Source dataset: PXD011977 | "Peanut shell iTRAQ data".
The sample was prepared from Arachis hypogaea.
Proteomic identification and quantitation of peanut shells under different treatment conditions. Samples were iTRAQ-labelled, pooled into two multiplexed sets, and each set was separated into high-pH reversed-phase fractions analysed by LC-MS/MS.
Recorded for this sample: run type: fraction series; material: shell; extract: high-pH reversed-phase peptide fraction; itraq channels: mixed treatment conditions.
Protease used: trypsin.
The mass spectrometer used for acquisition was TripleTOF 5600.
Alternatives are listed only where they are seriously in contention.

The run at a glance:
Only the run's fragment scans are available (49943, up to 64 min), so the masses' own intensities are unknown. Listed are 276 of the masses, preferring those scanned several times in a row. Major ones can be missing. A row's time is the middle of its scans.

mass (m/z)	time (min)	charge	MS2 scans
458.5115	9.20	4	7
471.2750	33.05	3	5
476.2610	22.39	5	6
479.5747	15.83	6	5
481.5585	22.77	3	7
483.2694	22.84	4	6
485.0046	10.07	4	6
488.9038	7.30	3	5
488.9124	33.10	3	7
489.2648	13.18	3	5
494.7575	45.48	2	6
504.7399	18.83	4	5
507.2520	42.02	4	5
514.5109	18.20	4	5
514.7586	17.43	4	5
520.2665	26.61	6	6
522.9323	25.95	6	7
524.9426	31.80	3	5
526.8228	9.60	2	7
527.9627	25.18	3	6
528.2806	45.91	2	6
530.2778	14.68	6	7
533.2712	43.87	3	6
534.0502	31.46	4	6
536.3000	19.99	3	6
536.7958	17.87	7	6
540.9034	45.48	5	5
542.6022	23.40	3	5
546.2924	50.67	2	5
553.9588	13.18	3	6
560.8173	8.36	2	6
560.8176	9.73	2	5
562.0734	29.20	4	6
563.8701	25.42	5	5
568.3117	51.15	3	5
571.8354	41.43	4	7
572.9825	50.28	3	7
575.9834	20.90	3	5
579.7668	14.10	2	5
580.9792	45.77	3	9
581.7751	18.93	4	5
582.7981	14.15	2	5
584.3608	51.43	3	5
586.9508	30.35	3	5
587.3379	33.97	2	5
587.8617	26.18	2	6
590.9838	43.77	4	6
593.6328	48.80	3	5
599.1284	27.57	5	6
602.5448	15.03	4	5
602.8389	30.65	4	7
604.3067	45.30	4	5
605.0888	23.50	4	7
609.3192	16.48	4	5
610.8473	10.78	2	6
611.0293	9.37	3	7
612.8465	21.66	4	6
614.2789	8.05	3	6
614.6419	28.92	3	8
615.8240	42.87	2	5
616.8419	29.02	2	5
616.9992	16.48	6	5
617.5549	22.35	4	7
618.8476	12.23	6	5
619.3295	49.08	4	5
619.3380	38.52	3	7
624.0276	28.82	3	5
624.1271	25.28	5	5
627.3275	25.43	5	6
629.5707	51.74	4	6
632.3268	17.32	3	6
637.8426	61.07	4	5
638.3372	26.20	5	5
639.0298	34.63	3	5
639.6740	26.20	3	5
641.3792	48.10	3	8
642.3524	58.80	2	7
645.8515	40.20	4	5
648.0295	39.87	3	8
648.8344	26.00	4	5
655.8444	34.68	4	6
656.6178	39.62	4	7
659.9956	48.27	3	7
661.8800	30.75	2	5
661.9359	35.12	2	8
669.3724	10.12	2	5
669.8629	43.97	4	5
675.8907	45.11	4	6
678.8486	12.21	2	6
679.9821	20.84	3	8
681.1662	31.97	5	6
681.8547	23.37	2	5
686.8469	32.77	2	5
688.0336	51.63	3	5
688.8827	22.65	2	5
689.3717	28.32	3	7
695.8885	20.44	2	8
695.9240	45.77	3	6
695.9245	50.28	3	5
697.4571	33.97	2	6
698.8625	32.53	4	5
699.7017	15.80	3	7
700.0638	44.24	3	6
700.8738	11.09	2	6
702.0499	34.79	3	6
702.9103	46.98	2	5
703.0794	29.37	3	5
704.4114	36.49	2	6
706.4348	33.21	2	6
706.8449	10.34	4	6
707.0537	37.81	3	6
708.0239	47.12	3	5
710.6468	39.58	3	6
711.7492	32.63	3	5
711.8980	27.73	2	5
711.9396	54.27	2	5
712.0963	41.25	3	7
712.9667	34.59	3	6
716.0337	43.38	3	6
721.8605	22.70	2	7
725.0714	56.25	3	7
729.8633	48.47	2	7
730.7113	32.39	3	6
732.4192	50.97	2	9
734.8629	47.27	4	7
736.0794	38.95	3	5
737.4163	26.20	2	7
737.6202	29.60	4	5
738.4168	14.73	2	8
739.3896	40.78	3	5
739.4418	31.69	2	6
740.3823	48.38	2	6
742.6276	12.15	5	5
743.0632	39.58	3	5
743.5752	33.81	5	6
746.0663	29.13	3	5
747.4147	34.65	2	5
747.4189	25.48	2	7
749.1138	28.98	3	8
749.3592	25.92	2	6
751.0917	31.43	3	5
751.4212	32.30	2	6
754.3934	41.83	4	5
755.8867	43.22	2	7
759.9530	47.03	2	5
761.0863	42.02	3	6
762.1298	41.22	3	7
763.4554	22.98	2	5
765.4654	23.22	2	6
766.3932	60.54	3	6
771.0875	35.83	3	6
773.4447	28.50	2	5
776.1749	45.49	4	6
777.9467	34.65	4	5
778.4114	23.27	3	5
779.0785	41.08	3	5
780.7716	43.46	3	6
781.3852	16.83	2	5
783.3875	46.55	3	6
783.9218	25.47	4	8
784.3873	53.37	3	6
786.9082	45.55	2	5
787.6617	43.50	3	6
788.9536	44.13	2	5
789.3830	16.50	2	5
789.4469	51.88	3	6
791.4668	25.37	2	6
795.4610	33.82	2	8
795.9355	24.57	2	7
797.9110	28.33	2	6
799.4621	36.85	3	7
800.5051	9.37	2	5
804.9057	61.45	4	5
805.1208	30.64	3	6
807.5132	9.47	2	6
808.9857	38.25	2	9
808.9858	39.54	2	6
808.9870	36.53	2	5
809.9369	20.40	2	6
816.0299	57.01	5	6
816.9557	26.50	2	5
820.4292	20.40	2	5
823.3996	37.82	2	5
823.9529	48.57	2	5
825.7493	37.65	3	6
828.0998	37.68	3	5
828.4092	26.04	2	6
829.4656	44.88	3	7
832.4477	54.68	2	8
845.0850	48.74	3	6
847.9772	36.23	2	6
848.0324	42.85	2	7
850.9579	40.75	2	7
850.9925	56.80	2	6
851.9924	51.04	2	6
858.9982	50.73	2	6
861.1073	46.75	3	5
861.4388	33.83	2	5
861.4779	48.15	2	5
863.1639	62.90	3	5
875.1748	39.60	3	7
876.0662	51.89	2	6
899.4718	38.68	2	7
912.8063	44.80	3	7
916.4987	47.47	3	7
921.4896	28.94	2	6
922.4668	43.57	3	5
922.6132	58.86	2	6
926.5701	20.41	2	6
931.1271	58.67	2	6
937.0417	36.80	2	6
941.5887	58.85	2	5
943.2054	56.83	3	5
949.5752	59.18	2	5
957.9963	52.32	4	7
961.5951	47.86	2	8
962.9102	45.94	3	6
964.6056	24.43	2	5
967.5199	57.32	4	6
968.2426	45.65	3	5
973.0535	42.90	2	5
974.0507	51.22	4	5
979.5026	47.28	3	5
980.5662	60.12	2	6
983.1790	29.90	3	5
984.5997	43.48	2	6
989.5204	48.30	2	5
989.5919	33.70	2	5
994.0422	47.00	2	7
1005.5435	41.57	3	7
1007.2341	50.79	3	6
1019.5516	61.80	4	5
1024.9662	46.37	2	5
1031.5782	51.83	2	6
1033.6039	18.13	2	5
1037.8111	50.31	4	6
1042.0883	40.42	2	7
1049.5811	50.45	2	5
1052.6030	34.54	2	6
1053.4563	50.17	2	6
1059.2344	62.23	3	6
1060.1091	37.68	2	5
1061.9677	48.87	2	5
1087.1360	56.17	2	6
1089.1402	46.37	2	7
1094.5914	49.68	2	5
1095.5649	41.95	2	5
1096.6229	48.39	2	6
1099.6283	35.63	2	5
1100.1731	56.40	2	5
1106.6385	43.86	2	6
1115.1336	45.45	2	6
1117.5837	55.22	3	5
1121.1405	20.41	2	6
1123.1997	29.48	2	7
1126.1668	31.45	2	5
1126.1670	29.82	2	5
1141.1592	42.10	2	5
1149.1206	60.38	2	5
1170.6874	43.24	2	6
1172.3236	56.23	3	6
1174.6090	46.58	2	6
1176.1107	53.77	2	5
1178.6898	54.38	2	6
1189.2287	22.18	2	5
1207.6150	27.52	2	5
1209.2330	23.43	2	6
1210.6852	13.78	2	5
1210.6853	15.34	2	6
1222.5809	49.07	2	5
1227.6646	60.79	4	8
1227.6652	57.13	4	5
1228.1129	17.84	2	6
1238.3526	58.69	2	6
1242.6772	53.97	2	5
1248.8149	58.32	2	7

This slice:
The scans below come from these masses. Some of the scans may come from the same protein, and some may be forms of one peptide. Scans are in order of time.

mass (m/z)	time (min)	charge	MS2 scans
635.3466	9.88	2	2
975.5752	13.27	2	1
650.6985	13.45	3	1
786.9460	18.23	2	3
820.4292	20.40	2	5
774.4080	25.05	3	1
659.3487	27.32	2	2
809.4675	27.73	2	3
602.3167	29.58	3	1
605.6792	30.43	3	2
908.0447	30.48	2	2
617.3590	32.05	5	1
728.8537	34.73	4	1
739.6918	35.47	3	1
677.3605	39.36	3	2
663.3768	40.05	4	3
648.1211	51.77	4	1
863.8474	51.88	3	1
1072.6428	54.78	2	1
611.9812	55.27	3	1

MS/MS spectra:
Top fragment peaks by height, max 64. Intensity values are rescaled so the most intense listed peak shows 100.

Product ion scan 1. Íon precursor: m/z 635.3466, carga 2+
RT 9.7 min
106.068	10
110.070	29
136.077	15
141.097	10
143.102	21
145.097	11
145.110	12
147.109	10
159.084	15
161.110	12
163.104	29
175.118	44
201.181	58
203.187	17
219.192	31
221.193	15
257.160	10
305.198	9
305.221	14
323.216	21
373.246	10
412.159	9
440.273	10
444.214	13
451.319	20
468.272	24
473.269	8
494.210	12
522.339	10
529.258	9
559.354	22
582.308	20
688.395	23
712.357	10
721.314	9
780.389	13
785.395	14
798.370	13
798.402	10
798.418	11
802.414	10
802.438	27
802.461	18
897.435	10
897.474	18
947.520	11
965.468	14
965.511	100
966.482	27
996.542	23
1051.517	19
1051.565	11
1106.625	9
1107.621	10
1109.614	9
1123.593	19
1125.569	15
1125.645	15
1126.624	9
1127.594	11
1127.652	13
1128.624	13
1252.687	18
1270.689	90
Call: (+304.21)-YNESVVVR
Reliability: 99%
Peaks accounted for: 175.12 (y1 +R) | 559.35 (y5) | 688.40 (y6 +E) | 802.44 (y7 +N) | 468.27 (b1 +(+304.21)-Y) | 582.31 (b2 +N) | 798.40 (b4 +ES) | 897.47 (b5 +V) | 996.54 (b6 +V) | 257.16 (y2-NH3) | 780.39 (b4-H2O) | 440.27 (a1) | 136.08 (Imm-Y)

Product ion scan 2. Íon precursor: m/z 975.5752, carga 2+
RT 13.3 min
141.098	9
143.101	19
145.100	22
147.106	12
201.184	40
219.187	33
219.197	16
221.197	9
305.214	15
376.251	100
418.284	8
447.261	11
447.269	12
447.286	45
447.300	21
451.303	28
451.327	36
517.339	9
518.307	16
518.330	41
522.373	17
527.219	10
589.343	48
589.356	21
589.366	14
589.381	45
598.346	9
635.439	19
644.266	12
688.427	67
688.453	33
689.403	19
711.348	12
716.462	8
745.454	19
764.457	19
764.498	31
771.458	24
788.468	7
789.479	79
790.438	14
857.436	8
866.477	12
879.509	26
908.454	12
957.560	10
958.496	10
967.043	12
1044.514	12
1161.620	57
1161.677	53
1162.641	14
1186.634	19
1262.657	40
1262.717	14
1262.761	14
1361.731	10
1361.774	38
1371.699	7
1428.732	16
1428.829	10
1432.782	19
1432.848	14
Call: (+304.21)-AAAAVTPANDELAK(+304.21)
Reliability: 99%
Peaks accounted for: 451.33 (y1 +K(+304.21)) | 635.44 (y3 +LA) | 879.51 (y5 +DE) | 1161.62 (y8 +PAN) | 1361.77 (y10 +VT) | 1432.78 (y11 +A) | 376.25 (b1 +(+304.21)-A) | 447.29 (b2 +A) | 518.33 (b3 +A) | 589.37 (b4 +A) | 688.43 (b5 +V) | 789.48 (b6 +T) | 957.56 (b8 +PA) | 1186.63 (b10 +ND) | 771.46 (b6-H2O) | 967.04 (precursor-NH3^2) | 305.21 (intact tag)

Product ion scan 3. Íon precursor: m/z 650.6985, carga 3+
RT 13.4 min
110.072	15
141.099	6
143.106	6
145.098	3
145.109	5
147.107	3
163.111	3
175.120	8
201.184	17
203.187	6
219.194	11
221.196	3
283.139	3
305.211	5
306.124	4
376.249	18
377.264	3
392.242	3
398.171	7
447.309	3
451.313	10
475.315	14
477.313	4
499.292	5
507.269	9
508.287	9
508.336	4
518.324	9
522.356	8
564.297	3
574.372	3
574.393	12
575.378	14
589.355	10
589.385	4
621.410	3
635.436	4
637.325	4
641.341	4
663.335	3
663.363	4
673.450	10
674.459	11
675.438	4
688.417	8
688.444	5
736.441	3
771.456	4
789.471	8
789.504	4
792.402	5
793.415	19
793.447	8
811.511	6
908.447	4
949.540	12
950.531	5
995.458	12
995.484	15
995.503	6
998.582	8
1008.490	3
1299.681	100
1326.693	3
The same neutral mass as scan 2, in a different charge state and at about the same time. Recurring here: scan 2's b1, b3, b4, b5, b6 and y3.
Call: (+304.21)-AAAAVTPANDELAK(+304.21)
Reliability: 90%
Peaks accounted for: 451.31 (y1 +K(+304.21)) | 522.36 (y2 +A) | 635.44 (y3 +L) | 376.25 (b1 +(+304.21)-A) | 518.32 (b3 +AA) | 589.36 (b4 +A) | 688.42 (b5 +V) | 789.47 (b6 +T) | 771.46 (b6-H2O) | 305.21 (intact tag)

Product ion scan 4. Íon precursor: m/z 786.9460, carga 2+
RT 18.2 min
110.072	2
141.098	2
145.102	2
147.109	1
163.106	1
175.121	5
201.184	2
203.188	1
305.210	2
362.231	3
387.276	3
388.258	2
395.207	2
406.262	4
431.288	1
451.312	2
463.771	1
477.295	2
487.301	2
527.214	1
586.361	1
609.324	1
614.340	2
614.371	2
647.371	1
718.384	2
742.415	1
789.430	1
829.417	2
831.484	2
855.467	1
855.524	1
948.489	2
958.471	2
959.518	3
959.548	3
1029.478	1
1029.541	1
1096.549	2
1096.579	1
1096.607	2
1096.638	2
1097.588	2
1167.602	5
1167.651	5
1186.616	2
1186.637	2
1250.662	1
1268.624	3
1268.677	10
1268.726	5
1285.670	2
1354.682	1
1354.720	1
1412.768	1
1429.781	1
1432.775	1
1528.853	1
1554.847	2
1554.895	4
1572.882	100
Call: (+304.21)-TAHQLAMEVIR
Reliability: 99%
Peaks accounted for: 175.12 (y1 +R) | 387.28 (y3 +VI) | 718.38 (y6 +AME) | 831.48 (y7 +L) | 959.55 (y8 +Q) | 1096.61 (y9 +H) | 1167.65 (y10 +A) | 406.26 (b1 +(+304.21)-T) | 477.30 (b2 +A) | 742.42 (b4 +HQ) | 463.77 (b6^2 +LA) | 1186.62 (b8 +ME) | 1285.67 (b9 +V) | 1268.68 (b9-NH3) | 586.36 (a3) | 1572.88 (precursor) | 110.07 (Imm-H)

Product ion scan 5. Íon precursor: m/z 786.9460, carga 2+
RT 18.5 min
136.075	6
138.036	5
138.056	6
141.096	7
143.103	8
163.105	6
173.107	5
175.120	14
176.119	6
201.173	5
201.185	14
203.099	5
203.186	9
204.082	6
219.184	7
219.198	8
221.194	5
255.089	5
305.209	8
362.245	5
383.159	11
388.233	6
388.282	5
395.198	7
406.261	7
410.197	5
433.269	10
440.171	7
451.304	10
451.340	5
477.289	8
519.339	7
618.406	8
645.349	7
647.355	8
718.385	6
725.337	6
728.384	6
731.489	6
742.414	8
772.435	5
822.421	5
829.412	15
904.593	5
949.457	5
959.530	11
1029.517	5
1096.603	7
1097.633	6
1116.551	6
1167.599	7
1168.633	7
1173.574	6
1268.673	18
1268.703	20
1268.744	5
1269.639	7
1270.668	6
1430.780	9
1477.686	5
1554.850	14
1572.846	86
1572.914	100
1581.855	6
The same precursor as scan 4 and at about the same time. The peaks in common include scan 4's b1, b2, b4, y1, y6, y8 and y9.
Call: (+304.21)-TAHQLAMEVIR
Reliability: 90%
Peaks accounted for: 175.12 (y1 +R) | 647.36 (y5) | 718.39 (y6 +A) | 959.53 (y8 +QL) | 1096.60 (y9 +H) | 406.26 (b1 +(+304.21)-T) | 477.29 (b2 +A) | 742.41 (b4 +HQ) | 1268.67 (b9-NH3)

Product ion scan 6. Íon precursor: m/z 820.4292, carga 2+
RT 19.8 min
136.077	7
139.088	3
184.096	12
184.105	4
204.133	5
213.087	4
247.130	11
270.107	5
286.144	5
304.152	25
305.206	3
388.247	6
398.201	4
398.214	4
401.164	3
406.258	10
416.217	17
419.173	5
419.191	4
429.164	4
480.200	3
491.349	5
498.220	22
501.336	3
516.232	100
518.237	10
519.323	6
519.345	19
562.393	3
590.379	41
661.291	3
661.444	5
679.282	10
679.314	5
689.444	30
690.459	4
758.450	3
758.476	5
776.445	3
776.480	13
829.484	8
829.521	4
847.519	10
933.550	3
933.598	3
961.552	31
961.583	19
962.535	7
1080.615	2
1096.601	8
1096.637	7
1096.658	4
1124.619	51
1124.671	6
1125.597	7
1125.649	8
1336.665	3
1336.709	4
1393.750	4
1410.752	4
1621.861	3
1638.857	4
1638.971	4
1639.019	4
Call: none found

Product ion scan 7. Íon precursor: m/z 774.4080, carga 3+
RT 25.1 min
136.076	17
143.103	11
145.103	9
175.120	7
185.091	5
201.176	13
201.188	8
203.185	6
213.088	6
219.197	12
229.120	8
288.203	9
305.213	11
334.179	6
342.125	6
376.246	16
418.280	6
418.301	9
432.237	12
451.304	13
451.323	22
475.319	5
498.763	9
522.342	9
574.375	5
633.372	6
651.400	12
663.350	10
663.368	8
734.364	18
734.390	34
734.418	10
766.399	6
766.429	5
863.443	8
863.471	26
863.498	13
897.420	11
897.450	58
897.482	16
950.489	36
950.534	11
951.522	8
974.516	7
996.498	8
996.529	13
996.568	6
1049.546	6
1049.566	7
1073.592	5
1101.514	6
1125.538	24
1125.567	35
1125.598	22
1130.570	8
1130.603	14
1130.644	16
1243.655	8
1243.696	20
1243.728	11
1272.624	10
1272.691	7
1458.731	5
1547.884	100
Call: (+304.21)-ATGEAYVEFVSPDEAK(+304.21)
Reliability: 99%
Peaks accounted for: 451.32 (y1 +K(+304.21)) | 522.34 (y2 +A) | 651.40 (y3 +E) | 766.43 (y4 +D) | 863.47 (y5 +P) | 432.24 (y5^2) | 950.49 (y6 +S) | 1049.57 (y7 +V) | 663.35 (y9^2 +EF) | 376.25 (b1 +(+304.21)-A) | 663.37 (b4 +TGE) | 734.39 (b5 +A) | 897.45 (b6 +Y) | 996.53 (b7 +V) | 1125.57 (b8 +E) | 1272.62 (b9 +F) | 1458.73 (b11 +VS) | 633.37 (y3-H2O) | 342.13 (int. PDE) | 136.08 (Imm-Y) | 305.21 (intact tag)

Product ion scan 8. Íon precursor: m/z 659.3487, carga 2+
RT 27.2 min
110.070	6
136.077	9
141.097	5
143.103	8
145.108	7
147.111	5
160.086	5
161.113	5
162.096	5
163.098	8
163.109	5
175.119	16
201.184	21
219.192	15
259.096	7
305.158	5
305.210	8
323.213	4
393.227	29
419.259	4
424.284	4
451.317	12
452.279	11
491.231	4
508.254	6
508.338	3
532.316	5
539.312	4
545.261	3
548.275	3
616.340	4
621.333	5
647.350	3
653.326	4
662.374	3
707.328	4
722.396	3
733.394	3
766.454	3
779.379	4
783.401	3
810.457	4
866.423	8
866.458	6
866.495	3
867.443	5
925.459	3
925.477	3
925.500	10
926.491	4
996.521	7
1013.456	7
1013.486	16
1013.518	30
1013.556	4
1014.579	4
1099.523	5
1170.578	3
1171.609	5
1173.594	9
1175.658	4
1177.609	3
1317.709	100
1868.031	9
Call: (+304.21)-FSGTIDAFR
Reliability: 99%
Peaks accounted for: 175.12 (y1 +R) | 393.23 (y3 +AF) | 508.25 (y4 +D) | 621.33 (y5 +I) | 722.40 (y6 +T) | 866.42 (y8 +SG) | 452.28 (b1 +(+304.21)-F) | 539.31 (b2 +S) | 810.46 (b5 +GTI) | 925.50 (b6 +D) | 996.52 (b7 +A) | 305.16 (y2-NH3) | 491.23 (y4-NH3) | 424.28 (a1) | 1317.71 (precursor) | 305.21 (intact tag)

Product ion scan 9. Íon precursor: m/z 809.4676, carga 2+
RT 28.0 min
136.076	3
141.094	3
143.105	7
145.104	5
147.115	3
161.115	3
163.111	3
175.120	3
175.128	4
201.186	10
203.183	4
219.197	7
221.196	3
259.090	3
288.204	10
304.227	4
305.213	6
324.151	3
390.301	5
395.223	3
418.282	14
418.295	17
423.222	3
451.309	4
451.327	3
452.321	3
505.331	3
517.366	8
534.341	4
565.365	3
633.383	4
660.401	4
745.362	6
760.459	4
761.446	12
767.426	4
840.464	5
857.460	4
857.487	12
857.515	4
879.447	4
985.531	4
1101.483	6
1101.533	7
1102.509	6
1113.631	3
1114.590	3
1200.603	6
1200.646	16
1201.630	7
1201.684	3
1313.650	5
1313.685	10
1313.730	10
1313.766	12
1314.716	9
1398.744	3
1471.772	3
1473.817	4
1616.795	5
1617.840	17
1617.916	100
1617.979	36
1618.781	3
Call: (+304.21)-LSGAQPPEVFLR
Reliability: 99%
Peaks accounted for: 175.12 (y1 +R) | 288.20 (y2 +L) | 534.34 (y4 +VF) | 857.49 (y7 +PPE) | 985.53 (y8 +Q) | 1200.65 (y11 +SGA) | 418.30 (b1 +(+304.21)-L) | 505.33 (b2 +S) | 633.38 (b4 +GA) | 761.45 (b5 +Q) | 840.46 (y7-NH3) | 1313.69 (b10-NH3) | 390.30 (a1) | 423.22 (int. PPEV) | 305.21 (intact tag)

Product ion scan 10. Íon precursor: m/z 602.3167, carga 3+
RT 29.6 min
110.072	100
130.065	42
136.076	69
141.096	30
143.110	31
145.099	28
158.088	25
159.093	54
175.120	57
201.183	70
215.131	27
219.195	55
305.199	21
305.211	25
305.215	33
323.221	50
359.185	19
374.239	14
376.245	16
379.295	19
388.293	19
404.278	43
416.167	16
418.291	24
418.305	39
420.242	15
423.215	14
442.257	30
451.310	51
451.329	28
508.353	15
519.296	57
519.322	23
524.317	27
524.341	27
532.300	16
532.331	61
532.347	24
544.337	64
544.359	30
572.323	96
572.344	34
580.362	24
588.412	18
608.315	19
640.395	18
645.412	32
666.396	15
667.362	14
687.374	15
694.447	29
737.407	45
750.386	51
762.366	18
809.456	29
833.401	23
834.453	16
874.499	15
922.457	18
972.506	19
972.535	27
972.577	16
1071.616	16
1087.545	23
Call: (+304.21)-LNWDYDAVHIVR
Reliability: 99%
Peaks accounted for: 175.12 (y1 +R) | 524.34 (y4 +HIV) | 694.45 (y6 +AV) | 809.46 (y7 +D) | 972.54 (y8 +Y) | 1087.55 (y9 +D) | 418.29 (b1 +(+304.21)-L) | 532.35 (b2 +N) | 110.07 (Imm-H) | 136.08 (Imm-Y) | 159.09 (Imm-W) | 305.22 (intact tag)

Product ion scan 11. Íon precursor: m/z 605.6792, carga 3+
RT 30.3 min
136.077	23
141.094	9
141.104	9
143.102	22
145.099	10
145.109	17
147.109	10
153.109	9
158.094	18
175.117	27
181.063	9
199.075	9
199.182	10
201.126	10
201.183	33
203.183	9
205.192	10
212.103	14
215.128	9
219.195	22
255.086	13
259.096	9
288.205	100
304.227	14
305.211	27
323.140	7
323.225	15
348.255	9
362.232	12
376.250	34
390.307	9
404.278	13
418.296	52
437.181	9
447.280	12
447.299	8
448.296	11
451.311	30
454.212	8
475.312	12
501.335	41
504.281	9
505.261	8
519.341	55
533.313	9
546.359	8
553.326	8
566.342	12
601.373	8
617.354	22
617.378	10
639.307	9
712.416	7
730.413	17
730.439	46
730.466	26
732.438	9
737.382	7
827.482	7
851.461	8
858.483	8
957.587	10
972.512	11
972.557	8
Call: (+304.21)-ITPNQNIILTDIR
Reliability: 99%
Peaks accounted for: 175.12 (y1 +R) | 288.21 (y2 +I) | 504.28 (y4 +TD) | 617.35 (y5 +L) | 957.59 (y8 +NII) | 418.30 (b1 +(+304.21)-I) | 519.34 (b2 +T) | 730.44 (b4 +PN) | 858.48 (b5 +Q) | 972.56 (b6 +N) | 158.09 (y1-NH3) | 501.34 (b2-H2O) | 712.42 (b4-H2O) | 390.31 (a1) | 305.21 (intact tag)

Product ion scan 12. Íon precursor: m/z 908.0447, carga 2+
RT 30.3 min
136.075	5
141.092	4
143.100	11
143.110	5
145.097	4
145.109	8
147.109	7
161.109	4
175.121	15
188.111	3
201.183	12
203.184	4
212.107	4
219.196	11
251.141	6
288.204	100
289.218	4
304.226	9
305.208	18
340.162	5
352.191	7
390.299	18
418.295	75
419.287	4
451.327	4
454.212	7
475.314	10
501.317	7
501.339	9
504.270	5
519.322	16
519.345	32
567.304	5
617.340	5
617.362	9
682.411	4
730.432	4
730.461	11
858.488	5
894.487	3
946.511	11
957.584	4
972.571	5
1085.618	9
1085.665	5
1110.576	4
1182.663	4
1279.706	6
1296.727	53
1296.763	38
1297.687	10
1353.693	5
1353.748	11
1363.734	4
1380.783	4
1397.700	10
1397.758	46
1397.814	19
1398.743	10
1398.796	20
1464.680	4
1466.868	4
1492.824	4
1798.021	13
Same neutral mass as scan 11, at another charge and at about the same time. Recurring here: scan 11's b2, b4, b5, y1, y2, y4, y5 and y8.
Call: (+304.21)-ITPNQNIILTDIR
Reliability: 99%
Peaks accounted for: 175.12 (y1 +R) | 288.20 (y2 +I) | 504.27 (y4 +TD) | 617.36 (y5 +L) | 957.58 (y8 +NII) | 1296.73 (y11 +PNQ) | 1397.76 (y12 +T) | 418.30 (b1 +(+304.21)-I) | 519.35 (b2 +T) | 730.43 (b4 +PN) | 858.49 (b5 +Q) | 1085.62 (b7 +NI) | 1182.66 (y10-NH3) | 1279.71 (y11-NH3) | 501.34 (b2-H2O) | 390.30 (a1) | 340.16 (int. PNQ)

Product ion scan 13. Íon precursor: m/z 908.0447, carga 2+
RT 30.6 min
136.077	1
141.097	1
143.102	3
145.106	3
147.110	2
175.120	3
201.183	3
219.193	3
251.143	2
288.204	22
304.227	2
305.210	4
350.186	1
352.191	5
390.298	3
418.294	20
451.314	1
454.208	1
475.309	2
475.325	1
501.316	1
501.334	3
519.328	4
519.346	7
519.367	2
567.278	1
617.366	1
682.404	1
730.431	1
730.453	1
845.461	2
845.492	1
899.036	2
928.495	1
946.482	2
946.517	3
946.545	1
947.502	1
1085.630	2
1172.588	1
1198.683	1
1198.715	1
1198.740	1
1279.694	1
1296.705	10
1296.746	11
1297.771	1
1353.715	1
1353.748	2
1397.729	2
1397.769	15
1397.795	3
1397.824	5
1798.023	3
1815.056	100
Same precursor as scan 12 and at about the same time. Recurring here: that scan's b2, b4, b7, y1, y2, y5, y11 and y12.
Call: (+304.21)-ITPNQNIILTDIR
Reliability: 99%
Peaks accounted for: 175.12 (y1 +R) | 288.20 (y2 +I) | 617.37 (y5 +LTD) | 730.45 (y6 +I) | 1296.75 (y11) | 1397.77 (y12 +T) | 418.29 (b1 +(+304.21)-I) | 519.35 (b2 +T) | 730.43 (b4 +PN) | 1085.63 (b7 +QNI) | 1198.72 (b8 +I) | 1279.69 (y11-NH3) | 501.33 (b2-H2O) | 390.30 (a1) | 899.04 (precursor-H2O^2) | 454.21 (int. PNQN)

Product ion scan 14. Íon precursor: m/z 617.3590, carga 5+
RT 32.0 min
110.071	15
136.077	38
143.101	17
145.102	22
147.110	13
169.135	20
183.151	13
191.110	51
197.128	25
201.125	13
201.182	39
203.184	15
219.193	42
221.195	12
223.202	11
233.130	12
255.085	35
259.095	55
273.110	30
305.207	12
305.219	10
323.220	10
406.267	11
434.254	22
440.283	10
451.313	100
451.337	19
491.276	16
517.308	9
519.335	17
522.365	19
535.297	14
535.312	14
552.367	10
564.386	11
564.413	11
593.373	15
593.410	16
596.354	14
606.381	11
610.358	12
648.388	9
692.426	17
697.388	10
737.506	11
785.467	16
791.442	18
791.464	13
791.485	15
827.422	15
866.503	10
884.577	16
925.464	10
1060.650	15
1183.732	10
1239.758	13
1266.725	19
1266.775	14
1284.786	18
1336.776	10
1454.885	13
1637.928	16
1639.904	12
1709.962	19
Call: (+304.21)-K(+304.21)FIEGTVADSAPVVPISAQLK(+304.21)
Reliability: 99%
Peaks accounted for: 451.31 (y1 +K(+304.21)) | 564.41 (y2 +L) | 1060.65 (y7) | 737.51 (b1 +(+304.21)-K(+304.21)) | 884.58 (b2 +F) | 1183.73 (b5 +IEG) | 1284.79 (b6 +T) | 692.43 (b7^2 +V) | 1454.89 (b8 +A) | 785.47 (b9^2 +D) | 1266.78 (b6-H2O) | 1639.90 (b10-NH3) | 1709.96 (b11-H2O) | 610.36 (int. PISAQL)

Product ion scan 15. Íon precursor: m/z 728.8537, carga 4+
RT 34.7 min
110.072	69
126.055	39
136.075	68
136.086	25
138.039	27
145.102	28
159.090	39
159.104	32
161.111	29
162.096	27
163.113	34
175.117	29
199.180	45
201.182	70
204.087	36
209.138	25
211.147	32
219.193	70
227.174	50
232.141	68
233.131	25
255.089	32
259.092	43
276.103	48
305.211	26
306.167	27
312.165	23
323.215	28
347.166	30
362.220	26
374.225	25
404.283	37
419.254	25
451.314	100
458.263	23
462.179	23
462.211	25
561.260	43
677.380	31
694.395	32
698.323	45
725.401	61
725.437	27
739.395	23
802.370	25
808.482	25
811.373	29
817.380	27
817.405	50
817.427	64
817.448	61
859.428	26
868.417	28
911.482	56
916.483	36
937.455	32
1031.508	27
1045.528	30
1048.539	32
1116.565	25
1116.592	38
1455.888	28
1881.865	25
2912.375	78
Call: (+304.21)-SYLGWHEQGDGSLFYGLHVDN(+0.98)GR
Reliability: 99%
Peaks accounted for: 175.12 (y1 +R) | 232.14 (y2 +G) | 347.17 (y3 +N(+0.98)) | 561.26 (y5 +VD) | 698.32 (y6 +H) | 868.42 (y8 +GL) | 1031.51 (y9 +Y) | 725.40 (b4) | 911.48 (b5 +W) | 1048.54 (b6 +H) | 811.37 (b12^2) | 1881.87 (b14 +LF) | 802.37 (b12-H2O^2) | 2912.38 (precursor) | 110.07 (Imm-H) | 136.08 (Imm-Y) | 159.09 (Imm-W) | 305.21 (intact tag)

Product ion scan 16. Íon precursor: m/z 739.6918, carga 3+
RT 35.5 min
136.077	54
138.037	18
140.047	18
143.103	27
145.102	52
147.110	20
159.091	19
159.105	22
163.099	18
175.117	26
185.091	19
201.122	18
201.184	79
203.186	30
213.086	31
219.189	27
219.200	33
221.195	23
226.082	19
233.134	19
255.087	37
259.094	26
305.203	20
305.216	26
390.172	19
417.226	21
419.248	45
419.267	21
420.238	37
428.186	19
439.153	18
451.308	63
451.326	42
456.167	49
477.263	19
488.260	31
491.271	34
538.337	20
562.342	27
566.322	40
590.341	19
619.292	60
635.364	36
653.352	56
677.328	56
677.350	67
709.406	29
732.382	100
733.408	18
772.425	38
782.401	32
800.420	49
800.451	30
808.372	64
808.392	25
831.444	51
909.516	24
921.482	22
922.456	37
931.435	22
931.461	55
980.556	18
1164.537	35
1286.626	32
Call: (+304.21)-NFSFMPDNEVIMAQNR
Reliability: 99%
Peaks accounted for: 175.12 (y1 +R) | 417.23 (y3 +QN) | 488.26 (y4 +A) | 619.29 (y5 +M) | 732.38 (y6 +I) | 831.44 (y7 +V) | 1286.63 (y11) | 419.25 (b1 +(+304.21)-N) | 566.32 (b2 +F) | 653.35 (b3 +S) | 800.42 (b4 +F) | 931.46 (b5 +M) | 782.40 (b4-H2O) | 538.34 (a2) | 772.43 (a4) | 456.17 (int. PDNE)
Probably co-isolated: (+304.21)-DAADMLNEAASLEEK(+304.21) (3+, m/z 739.04): 491.27 (b2) | 808.37 (b5) | 909.52 (y5) | 980.56 (y6) | 1164.54 (b8)

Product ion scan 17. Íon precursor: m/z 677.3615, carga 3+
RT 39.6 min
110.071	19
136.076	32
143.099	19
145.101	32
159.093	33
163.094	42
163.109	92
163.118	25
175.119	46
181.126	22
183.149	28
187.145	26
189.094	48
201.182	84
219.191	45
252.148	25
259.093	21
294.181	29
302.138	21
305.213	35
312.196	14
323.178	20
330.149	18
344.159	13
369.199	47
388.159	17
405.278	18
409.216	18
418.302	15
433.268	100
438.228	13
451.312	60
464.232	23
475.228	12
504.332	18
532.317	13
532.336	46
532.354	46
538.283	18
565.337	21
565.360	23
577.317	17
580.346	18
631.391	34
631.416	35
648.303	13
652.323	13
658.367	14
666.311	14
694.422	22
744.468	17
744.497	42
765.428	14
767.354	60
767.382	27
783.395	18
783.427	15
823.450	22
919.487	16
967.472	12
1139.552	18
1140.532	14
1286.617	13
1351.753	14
Call: (+304.21)-QVVLFGDSITEQSFR
Reliability: 99%
Peaks accounted for: 175.12 (y1 +R) | 409.22 (y3 +SF) | 666.31 (y5 +EQ) | 767.38 (y6 +T) | 967.47 (y8 +SI) | 1139.55 (y10 +GD) | 1286.62 (y11 +F) | 433.27 (b1 +(+304.21)-Q) | 532.34 (b2 +V) | 631.42 (b3 +V) | 744.50 (b4 +L) | 648.30 (y5-H2O) | 405.28 (a1) | 305.21 (intact tag)

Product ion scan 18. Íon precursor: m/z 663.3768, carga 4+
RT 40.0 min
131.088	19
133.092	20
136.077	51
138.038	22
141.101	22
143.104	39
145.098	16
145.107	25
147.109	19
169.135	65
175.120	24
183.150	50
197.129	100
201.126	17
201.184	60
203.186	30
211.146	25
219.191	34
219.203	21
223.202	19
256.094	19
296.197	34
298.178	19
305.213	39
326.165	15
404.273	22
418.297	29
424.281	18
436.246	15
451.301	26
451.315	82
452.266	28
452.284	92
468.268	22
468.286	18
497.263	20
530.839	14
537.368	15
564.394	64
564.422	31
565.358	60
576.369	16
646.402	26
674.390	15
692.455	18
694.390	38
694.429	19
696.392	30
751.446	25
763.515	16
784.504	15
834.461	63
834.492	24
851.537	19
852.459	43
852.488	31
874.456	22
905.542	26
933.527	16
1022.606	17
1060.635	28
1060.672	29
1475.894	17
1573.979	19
Against scan 14, this peptide measures about 432.28 Da lighter. Shared peaks include that scan's y1 and y7. Moved by the same mass: scan 14's b2 to 452.28 (b1 here), b6 to 852.49 (b5 here).
Call: (+304.21)-FIEGTVADSAPVVPISAQLK(+304.21)
Reliability: 90%
Peaks accounted for: 451.32 (y1 +K(+304.21)) | 564.39 (y2 +L) | 692.46 (y3 +Q) | 1060.67 (y7) | 530.84 (y7^2) | 452.28 (b1 +(+304.21)-F) | 565.36 (b2 +I) | 852.49 (b5 +EGT) | 834.46 (b5-H2O) | 933.53 (b6-H2O) | 424.28 (a1) | 537.37 (a2) | 296.20 (int. PVV) | 298.18 (int. PIS) | 305.21 (intact tag)

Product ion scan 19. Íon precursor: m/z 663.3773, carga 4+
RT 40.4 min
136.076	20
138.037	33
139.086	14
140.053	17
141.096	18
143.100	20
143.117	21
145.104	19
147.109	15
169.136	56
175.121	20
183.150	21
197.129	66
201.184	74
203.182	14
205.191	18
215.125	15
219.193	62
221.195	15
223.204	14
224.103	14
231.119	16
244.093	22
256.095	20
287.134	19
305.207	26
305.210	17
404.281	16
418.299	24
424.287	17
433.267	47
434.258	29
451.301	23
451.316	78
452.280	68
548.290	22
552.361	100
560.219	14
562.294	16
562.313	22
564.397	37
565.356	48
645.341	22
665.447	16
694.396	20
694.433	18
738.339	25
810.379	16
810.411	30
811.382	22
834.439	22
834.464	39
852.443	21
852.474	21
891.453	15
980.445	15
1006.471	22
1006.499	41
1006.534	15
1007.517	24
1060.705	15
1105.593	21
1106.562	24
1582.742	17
The same precursor as scan 18 and at about the same time. Shared peaks include scan 18's b1, b2, b5, y1 and y2.
Call: (+304.21)-FIEGTVADSAPVVPISAQLK(+304.21)
Reliability: 90%
Peaks accounted for: 451.32 (y1 +K(+304.21)) | 564.40 (y2 +L) | 452.28 (b1 +(+304.21)-F) | 565.36 (b2 +I) | 694.40 (b3 +E) | 852.47 (b5 +GT) | 834.46 (b5-H2O) | 424.29 (a1) | 305.21 (intact tag)

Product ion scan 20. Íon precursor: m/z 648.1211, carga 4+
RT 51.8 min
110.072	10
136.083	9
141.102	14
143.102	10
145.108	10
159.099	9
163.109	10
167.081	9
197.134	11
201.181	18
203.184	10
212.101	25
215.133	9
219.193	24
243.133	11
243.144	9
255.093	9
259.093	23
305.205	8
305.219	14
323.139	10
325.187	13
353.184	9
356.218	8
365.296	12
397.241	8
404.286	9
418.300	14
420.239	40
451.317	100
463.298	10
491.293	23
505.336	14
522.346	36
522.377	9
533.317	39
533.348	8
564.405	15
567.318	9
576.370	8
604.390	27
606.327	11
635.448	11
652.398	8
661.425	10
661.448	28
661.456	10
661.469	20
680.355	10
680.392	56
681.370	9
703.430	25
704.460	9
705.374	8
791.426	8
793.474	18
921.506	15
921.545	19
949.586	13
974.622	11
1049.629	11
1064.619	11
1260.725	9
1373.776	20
Call: (+304.21)-DIFLQQPNLLELEAPIK(+304.21)
Reliability: 99%
Peaks accounted for: 451.32 (y1 +K(+304.21)) | 564.41 (y2 +I) | 661.46 (y3 +P) | 974.62 (y6 +LEA) | 420.24 (b1 +(+304.21)-D) | 533.32 (b2 +I) | 680.39 (b3 +F) | 793.47 (b4 +L) | 921.55 (b5 +Q) | 1373.78 (b9) | 505.34 (a2) | 652.40 (a3) | 325.19 (int. PNL) | 356.22 (int. LLE) | 567.32 (int. PNLLE)

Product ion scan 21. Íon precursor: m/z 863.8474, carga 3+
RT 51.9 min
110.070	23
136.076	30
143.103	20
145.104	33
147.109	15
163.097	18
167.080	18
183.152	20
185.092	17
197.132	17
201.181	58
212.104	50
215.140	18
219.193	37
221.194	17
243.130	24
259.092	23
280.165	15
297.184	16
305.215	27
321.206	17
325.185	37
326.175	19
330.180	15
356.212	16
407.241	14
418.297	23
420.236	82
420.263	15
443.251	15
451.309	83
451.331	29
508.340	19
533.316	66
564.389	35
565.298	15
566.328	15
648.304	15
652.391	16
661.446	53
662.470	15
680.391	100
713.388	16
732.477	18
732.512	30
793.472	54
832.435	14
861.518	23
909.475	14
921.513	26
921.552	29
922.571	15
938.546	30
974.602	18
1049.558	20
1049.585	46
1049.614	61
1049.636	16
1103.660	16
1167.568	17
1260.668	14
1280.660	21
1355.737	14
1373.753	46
The same neutral mass as scan 20, at another charge and at about the same time. Shared peaks include scan 20's b2, b3, b4, b5, b9, y1, y3 and y6.
Call: (+304.21)-DIFLQQPNLLELEAPIK(+304.21)
Reliability: 99%
Peaks accounted for: 451.31 (y1 +K(+304.21)) | 564.39 (y2 +I) | 661.45 (y3 +P) | 732.48 (y4 +A) | 861.52 (y5 +E) | 974.60 (y6 +L) | 1103.66 (y7 +E) | 420.24 (b1 +(+304.21)-D) | 533.32 (b2 +I) | 680.39 (b3 +F) | 793.47 (b4 +L) | 921.55 (b5 +Q) | 1049.59 (b6 +Q) | 1260.67 (b8 +PN) | 1373.75 (b9 +L) | 1355.74 (b9-H2O) | 652.39 (a3) | 325.19 (int. PNL) | 356.21 (int. LLE)

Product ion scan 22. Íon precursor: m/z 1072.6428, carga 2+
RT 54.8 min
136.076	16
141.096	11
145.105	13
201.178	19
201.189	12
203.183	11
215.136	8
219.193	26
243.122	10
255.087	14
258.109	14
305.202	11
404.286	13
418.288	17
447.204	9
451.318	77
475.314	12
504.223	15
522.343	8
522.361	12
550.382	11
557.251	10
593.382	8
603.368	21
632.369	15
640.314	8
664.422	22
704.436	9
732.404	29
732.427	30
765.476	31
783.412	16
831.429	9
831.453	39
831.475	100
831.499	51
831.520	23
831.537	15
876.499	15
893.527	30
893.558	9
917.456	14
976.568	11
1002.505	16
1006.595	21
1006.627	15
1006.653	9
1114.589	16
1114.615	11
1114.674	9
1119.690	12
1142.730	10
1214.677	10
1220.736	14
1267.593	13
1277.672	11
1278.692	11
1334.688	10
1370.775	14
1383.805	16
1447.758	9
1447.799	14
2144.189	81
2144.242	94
Call: (+304.21)-IGLWGVVLPSADSTLVGR
Reliability: 90%
Peaks accounted for: 632.37 (y6) | 1002.51 (y10) | 1214.68 (y12 +VL) | 1370.78 (y14 +GV) | 418.29 (b1 +(+304.21)-I) | 475.31 (b2 +G) | 831.50 (b5 +LWG) | 1142.73 (b8 +VVL)

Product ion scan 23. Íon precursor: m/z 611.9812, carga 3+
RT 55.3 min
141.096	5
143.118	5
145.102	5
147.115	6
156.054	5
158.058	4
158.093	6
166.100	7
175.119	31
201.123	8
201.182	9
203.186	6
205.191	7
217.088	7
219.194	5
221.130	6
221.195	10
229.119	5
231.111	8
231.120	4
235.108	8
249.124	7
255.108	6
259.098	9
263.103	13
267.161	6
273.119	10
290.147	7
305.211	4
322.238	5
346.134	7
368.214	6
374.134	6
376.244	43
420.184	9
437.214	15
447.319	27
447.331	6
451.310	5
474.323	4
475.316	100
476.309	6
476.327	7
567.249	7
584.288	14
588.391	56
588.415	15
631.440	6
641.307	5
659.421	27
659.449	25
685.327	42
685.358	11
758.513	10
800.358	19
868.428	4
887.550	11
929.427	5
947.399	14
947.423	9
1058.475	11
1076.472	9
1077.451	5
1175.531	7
Call: none found

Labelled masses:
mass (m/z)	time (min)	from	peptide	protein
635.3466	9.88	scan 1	(+304.21)-YNESVVVR	Sulfite reductase [ferredoxin], chloroplastic (A0A445A5G2)
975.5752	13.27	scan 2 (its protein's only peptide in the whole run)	(+304.21)-AAAAVTPANDELAK(+304.21)	Chlorophyll a-b binding protein, chloroplastic (A0A444YY35) (rests on one peptide)
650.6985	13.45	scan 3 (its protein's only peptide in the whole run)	(+304.21)-AAAAVTPANDELAK(+304.21)	Chlorophyll a-b binding protein, chloroplastic (A0A444YY35) (rests on one peptide)
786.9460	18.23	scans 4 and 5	(+304.21)-TAHQLAMEVIR	Sulfite reductase [ferredoxin], chloroplastic (A0A445A5G2)
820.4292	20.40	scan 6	not assigned	-
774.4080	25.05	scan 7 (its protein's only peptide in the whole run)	(+304.21)-ATGEAYVEFVSPDEAK(+304.21)	non-specific serine/threonine protein kinase (A0A444WWB9) (rests on one peptide)
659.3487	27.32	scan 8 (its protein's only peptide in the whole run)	(+304.21)-FSGTIDAFR	Mitochondrial carnitine/acylcarnitine carrier-like protein (A0A444WVX3) (rests on one peptide)
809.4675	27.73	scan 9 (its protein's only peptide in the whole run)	(+304.21)-LSGAQPPEVFLR	DSBA-like thioredoxin domain-containing protein (A0A445DB42) (rests on one peptide)
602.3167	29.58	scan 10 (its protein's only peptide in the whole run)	(+304.21)-LNWDYDAVHIVR	O-fucosyltransferase family protein (A0A444YAL0) (rests on one peptide)
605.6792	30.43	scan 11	(+304.21)-ITPNQNIILTDIR	Sulfite reductase [ferredoxin], chloroplastic (A0A445A5G2)
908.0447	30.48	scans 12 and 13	(+304.21)-ITPNQNIILTDIR	Sulfite reductase [ferredoxin], chloroplastic (A0A445A5G2)
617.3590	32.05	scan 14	(+304.21)-K(+304.21)FIEGTVADSAPVVPISAQLK(+304.21)	protein-synthesizing GTPase (A0A445D960)
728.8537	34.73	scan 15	(+304.21)-SYLGWHEQGDGSLFYGLHVDN(+0.98)GR	Sulfite reductase [ferredoxin], chloroplastic (A0A445A5G2)
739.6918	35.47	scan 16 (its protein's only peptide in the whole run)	(+304.21)-NFSFMPDNEVIMAQNR	SWI/SNF-like complex subunit BAF250 C-terminal domain-containing protein (A0A445EF83) (rests on one peptide)
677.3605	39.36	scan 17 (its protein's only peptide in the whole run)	(+304.21)-QVVLFGDSITEQSFR	Uncharacterized protein (A0A445AUD8) (rests on one peptide)
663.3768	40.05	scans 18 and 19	(+304.21)-FIEGTVADSAPVVPISAQLK(+304.21)	protein-synthesizing GTPase (A0A445D960)
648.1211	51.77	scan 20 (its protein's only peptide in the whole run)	(+304.21)-DIFLQQPNLLELEAPIK(+304.21)	Serine/threonine-protein phosphatase (A0A444YCZ5) (rests on one peptide)
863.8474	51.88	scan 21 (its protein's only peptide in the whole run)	(+304.21)-DIFLQQPNLLELEAPIK(+304.21)	Serine/threonine-protein phosphatase (A0A444YCZ5) (rests on one peptide)
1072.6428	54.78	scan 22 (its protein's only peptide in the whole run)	(+304.21)-IGLWGVVLPSADSTLVGR	Saccharopine dehydrogenase NADP binding domain-containing protein (A0A444X8U6) (rests on one peptide)
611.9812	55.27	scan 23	not assigned	-

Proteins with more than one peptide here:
- Scans 1, 4, 5, 11, 12, 13 and 15: 4 peptides of Sulfite reductase [ferredoxin], chloroplastic (Ahy_B03g067018, A0A445A5G2). These scans cover residues 410-432, 454-466, 533-540 and 666-676 of its 688 residues.
- Scans 14, 18 and 19: 2 peptides of protein-synthesizing GTPase (Ahy_A05g025646, A0A445D960). These scans cover residues 201-221 of its 467 residues.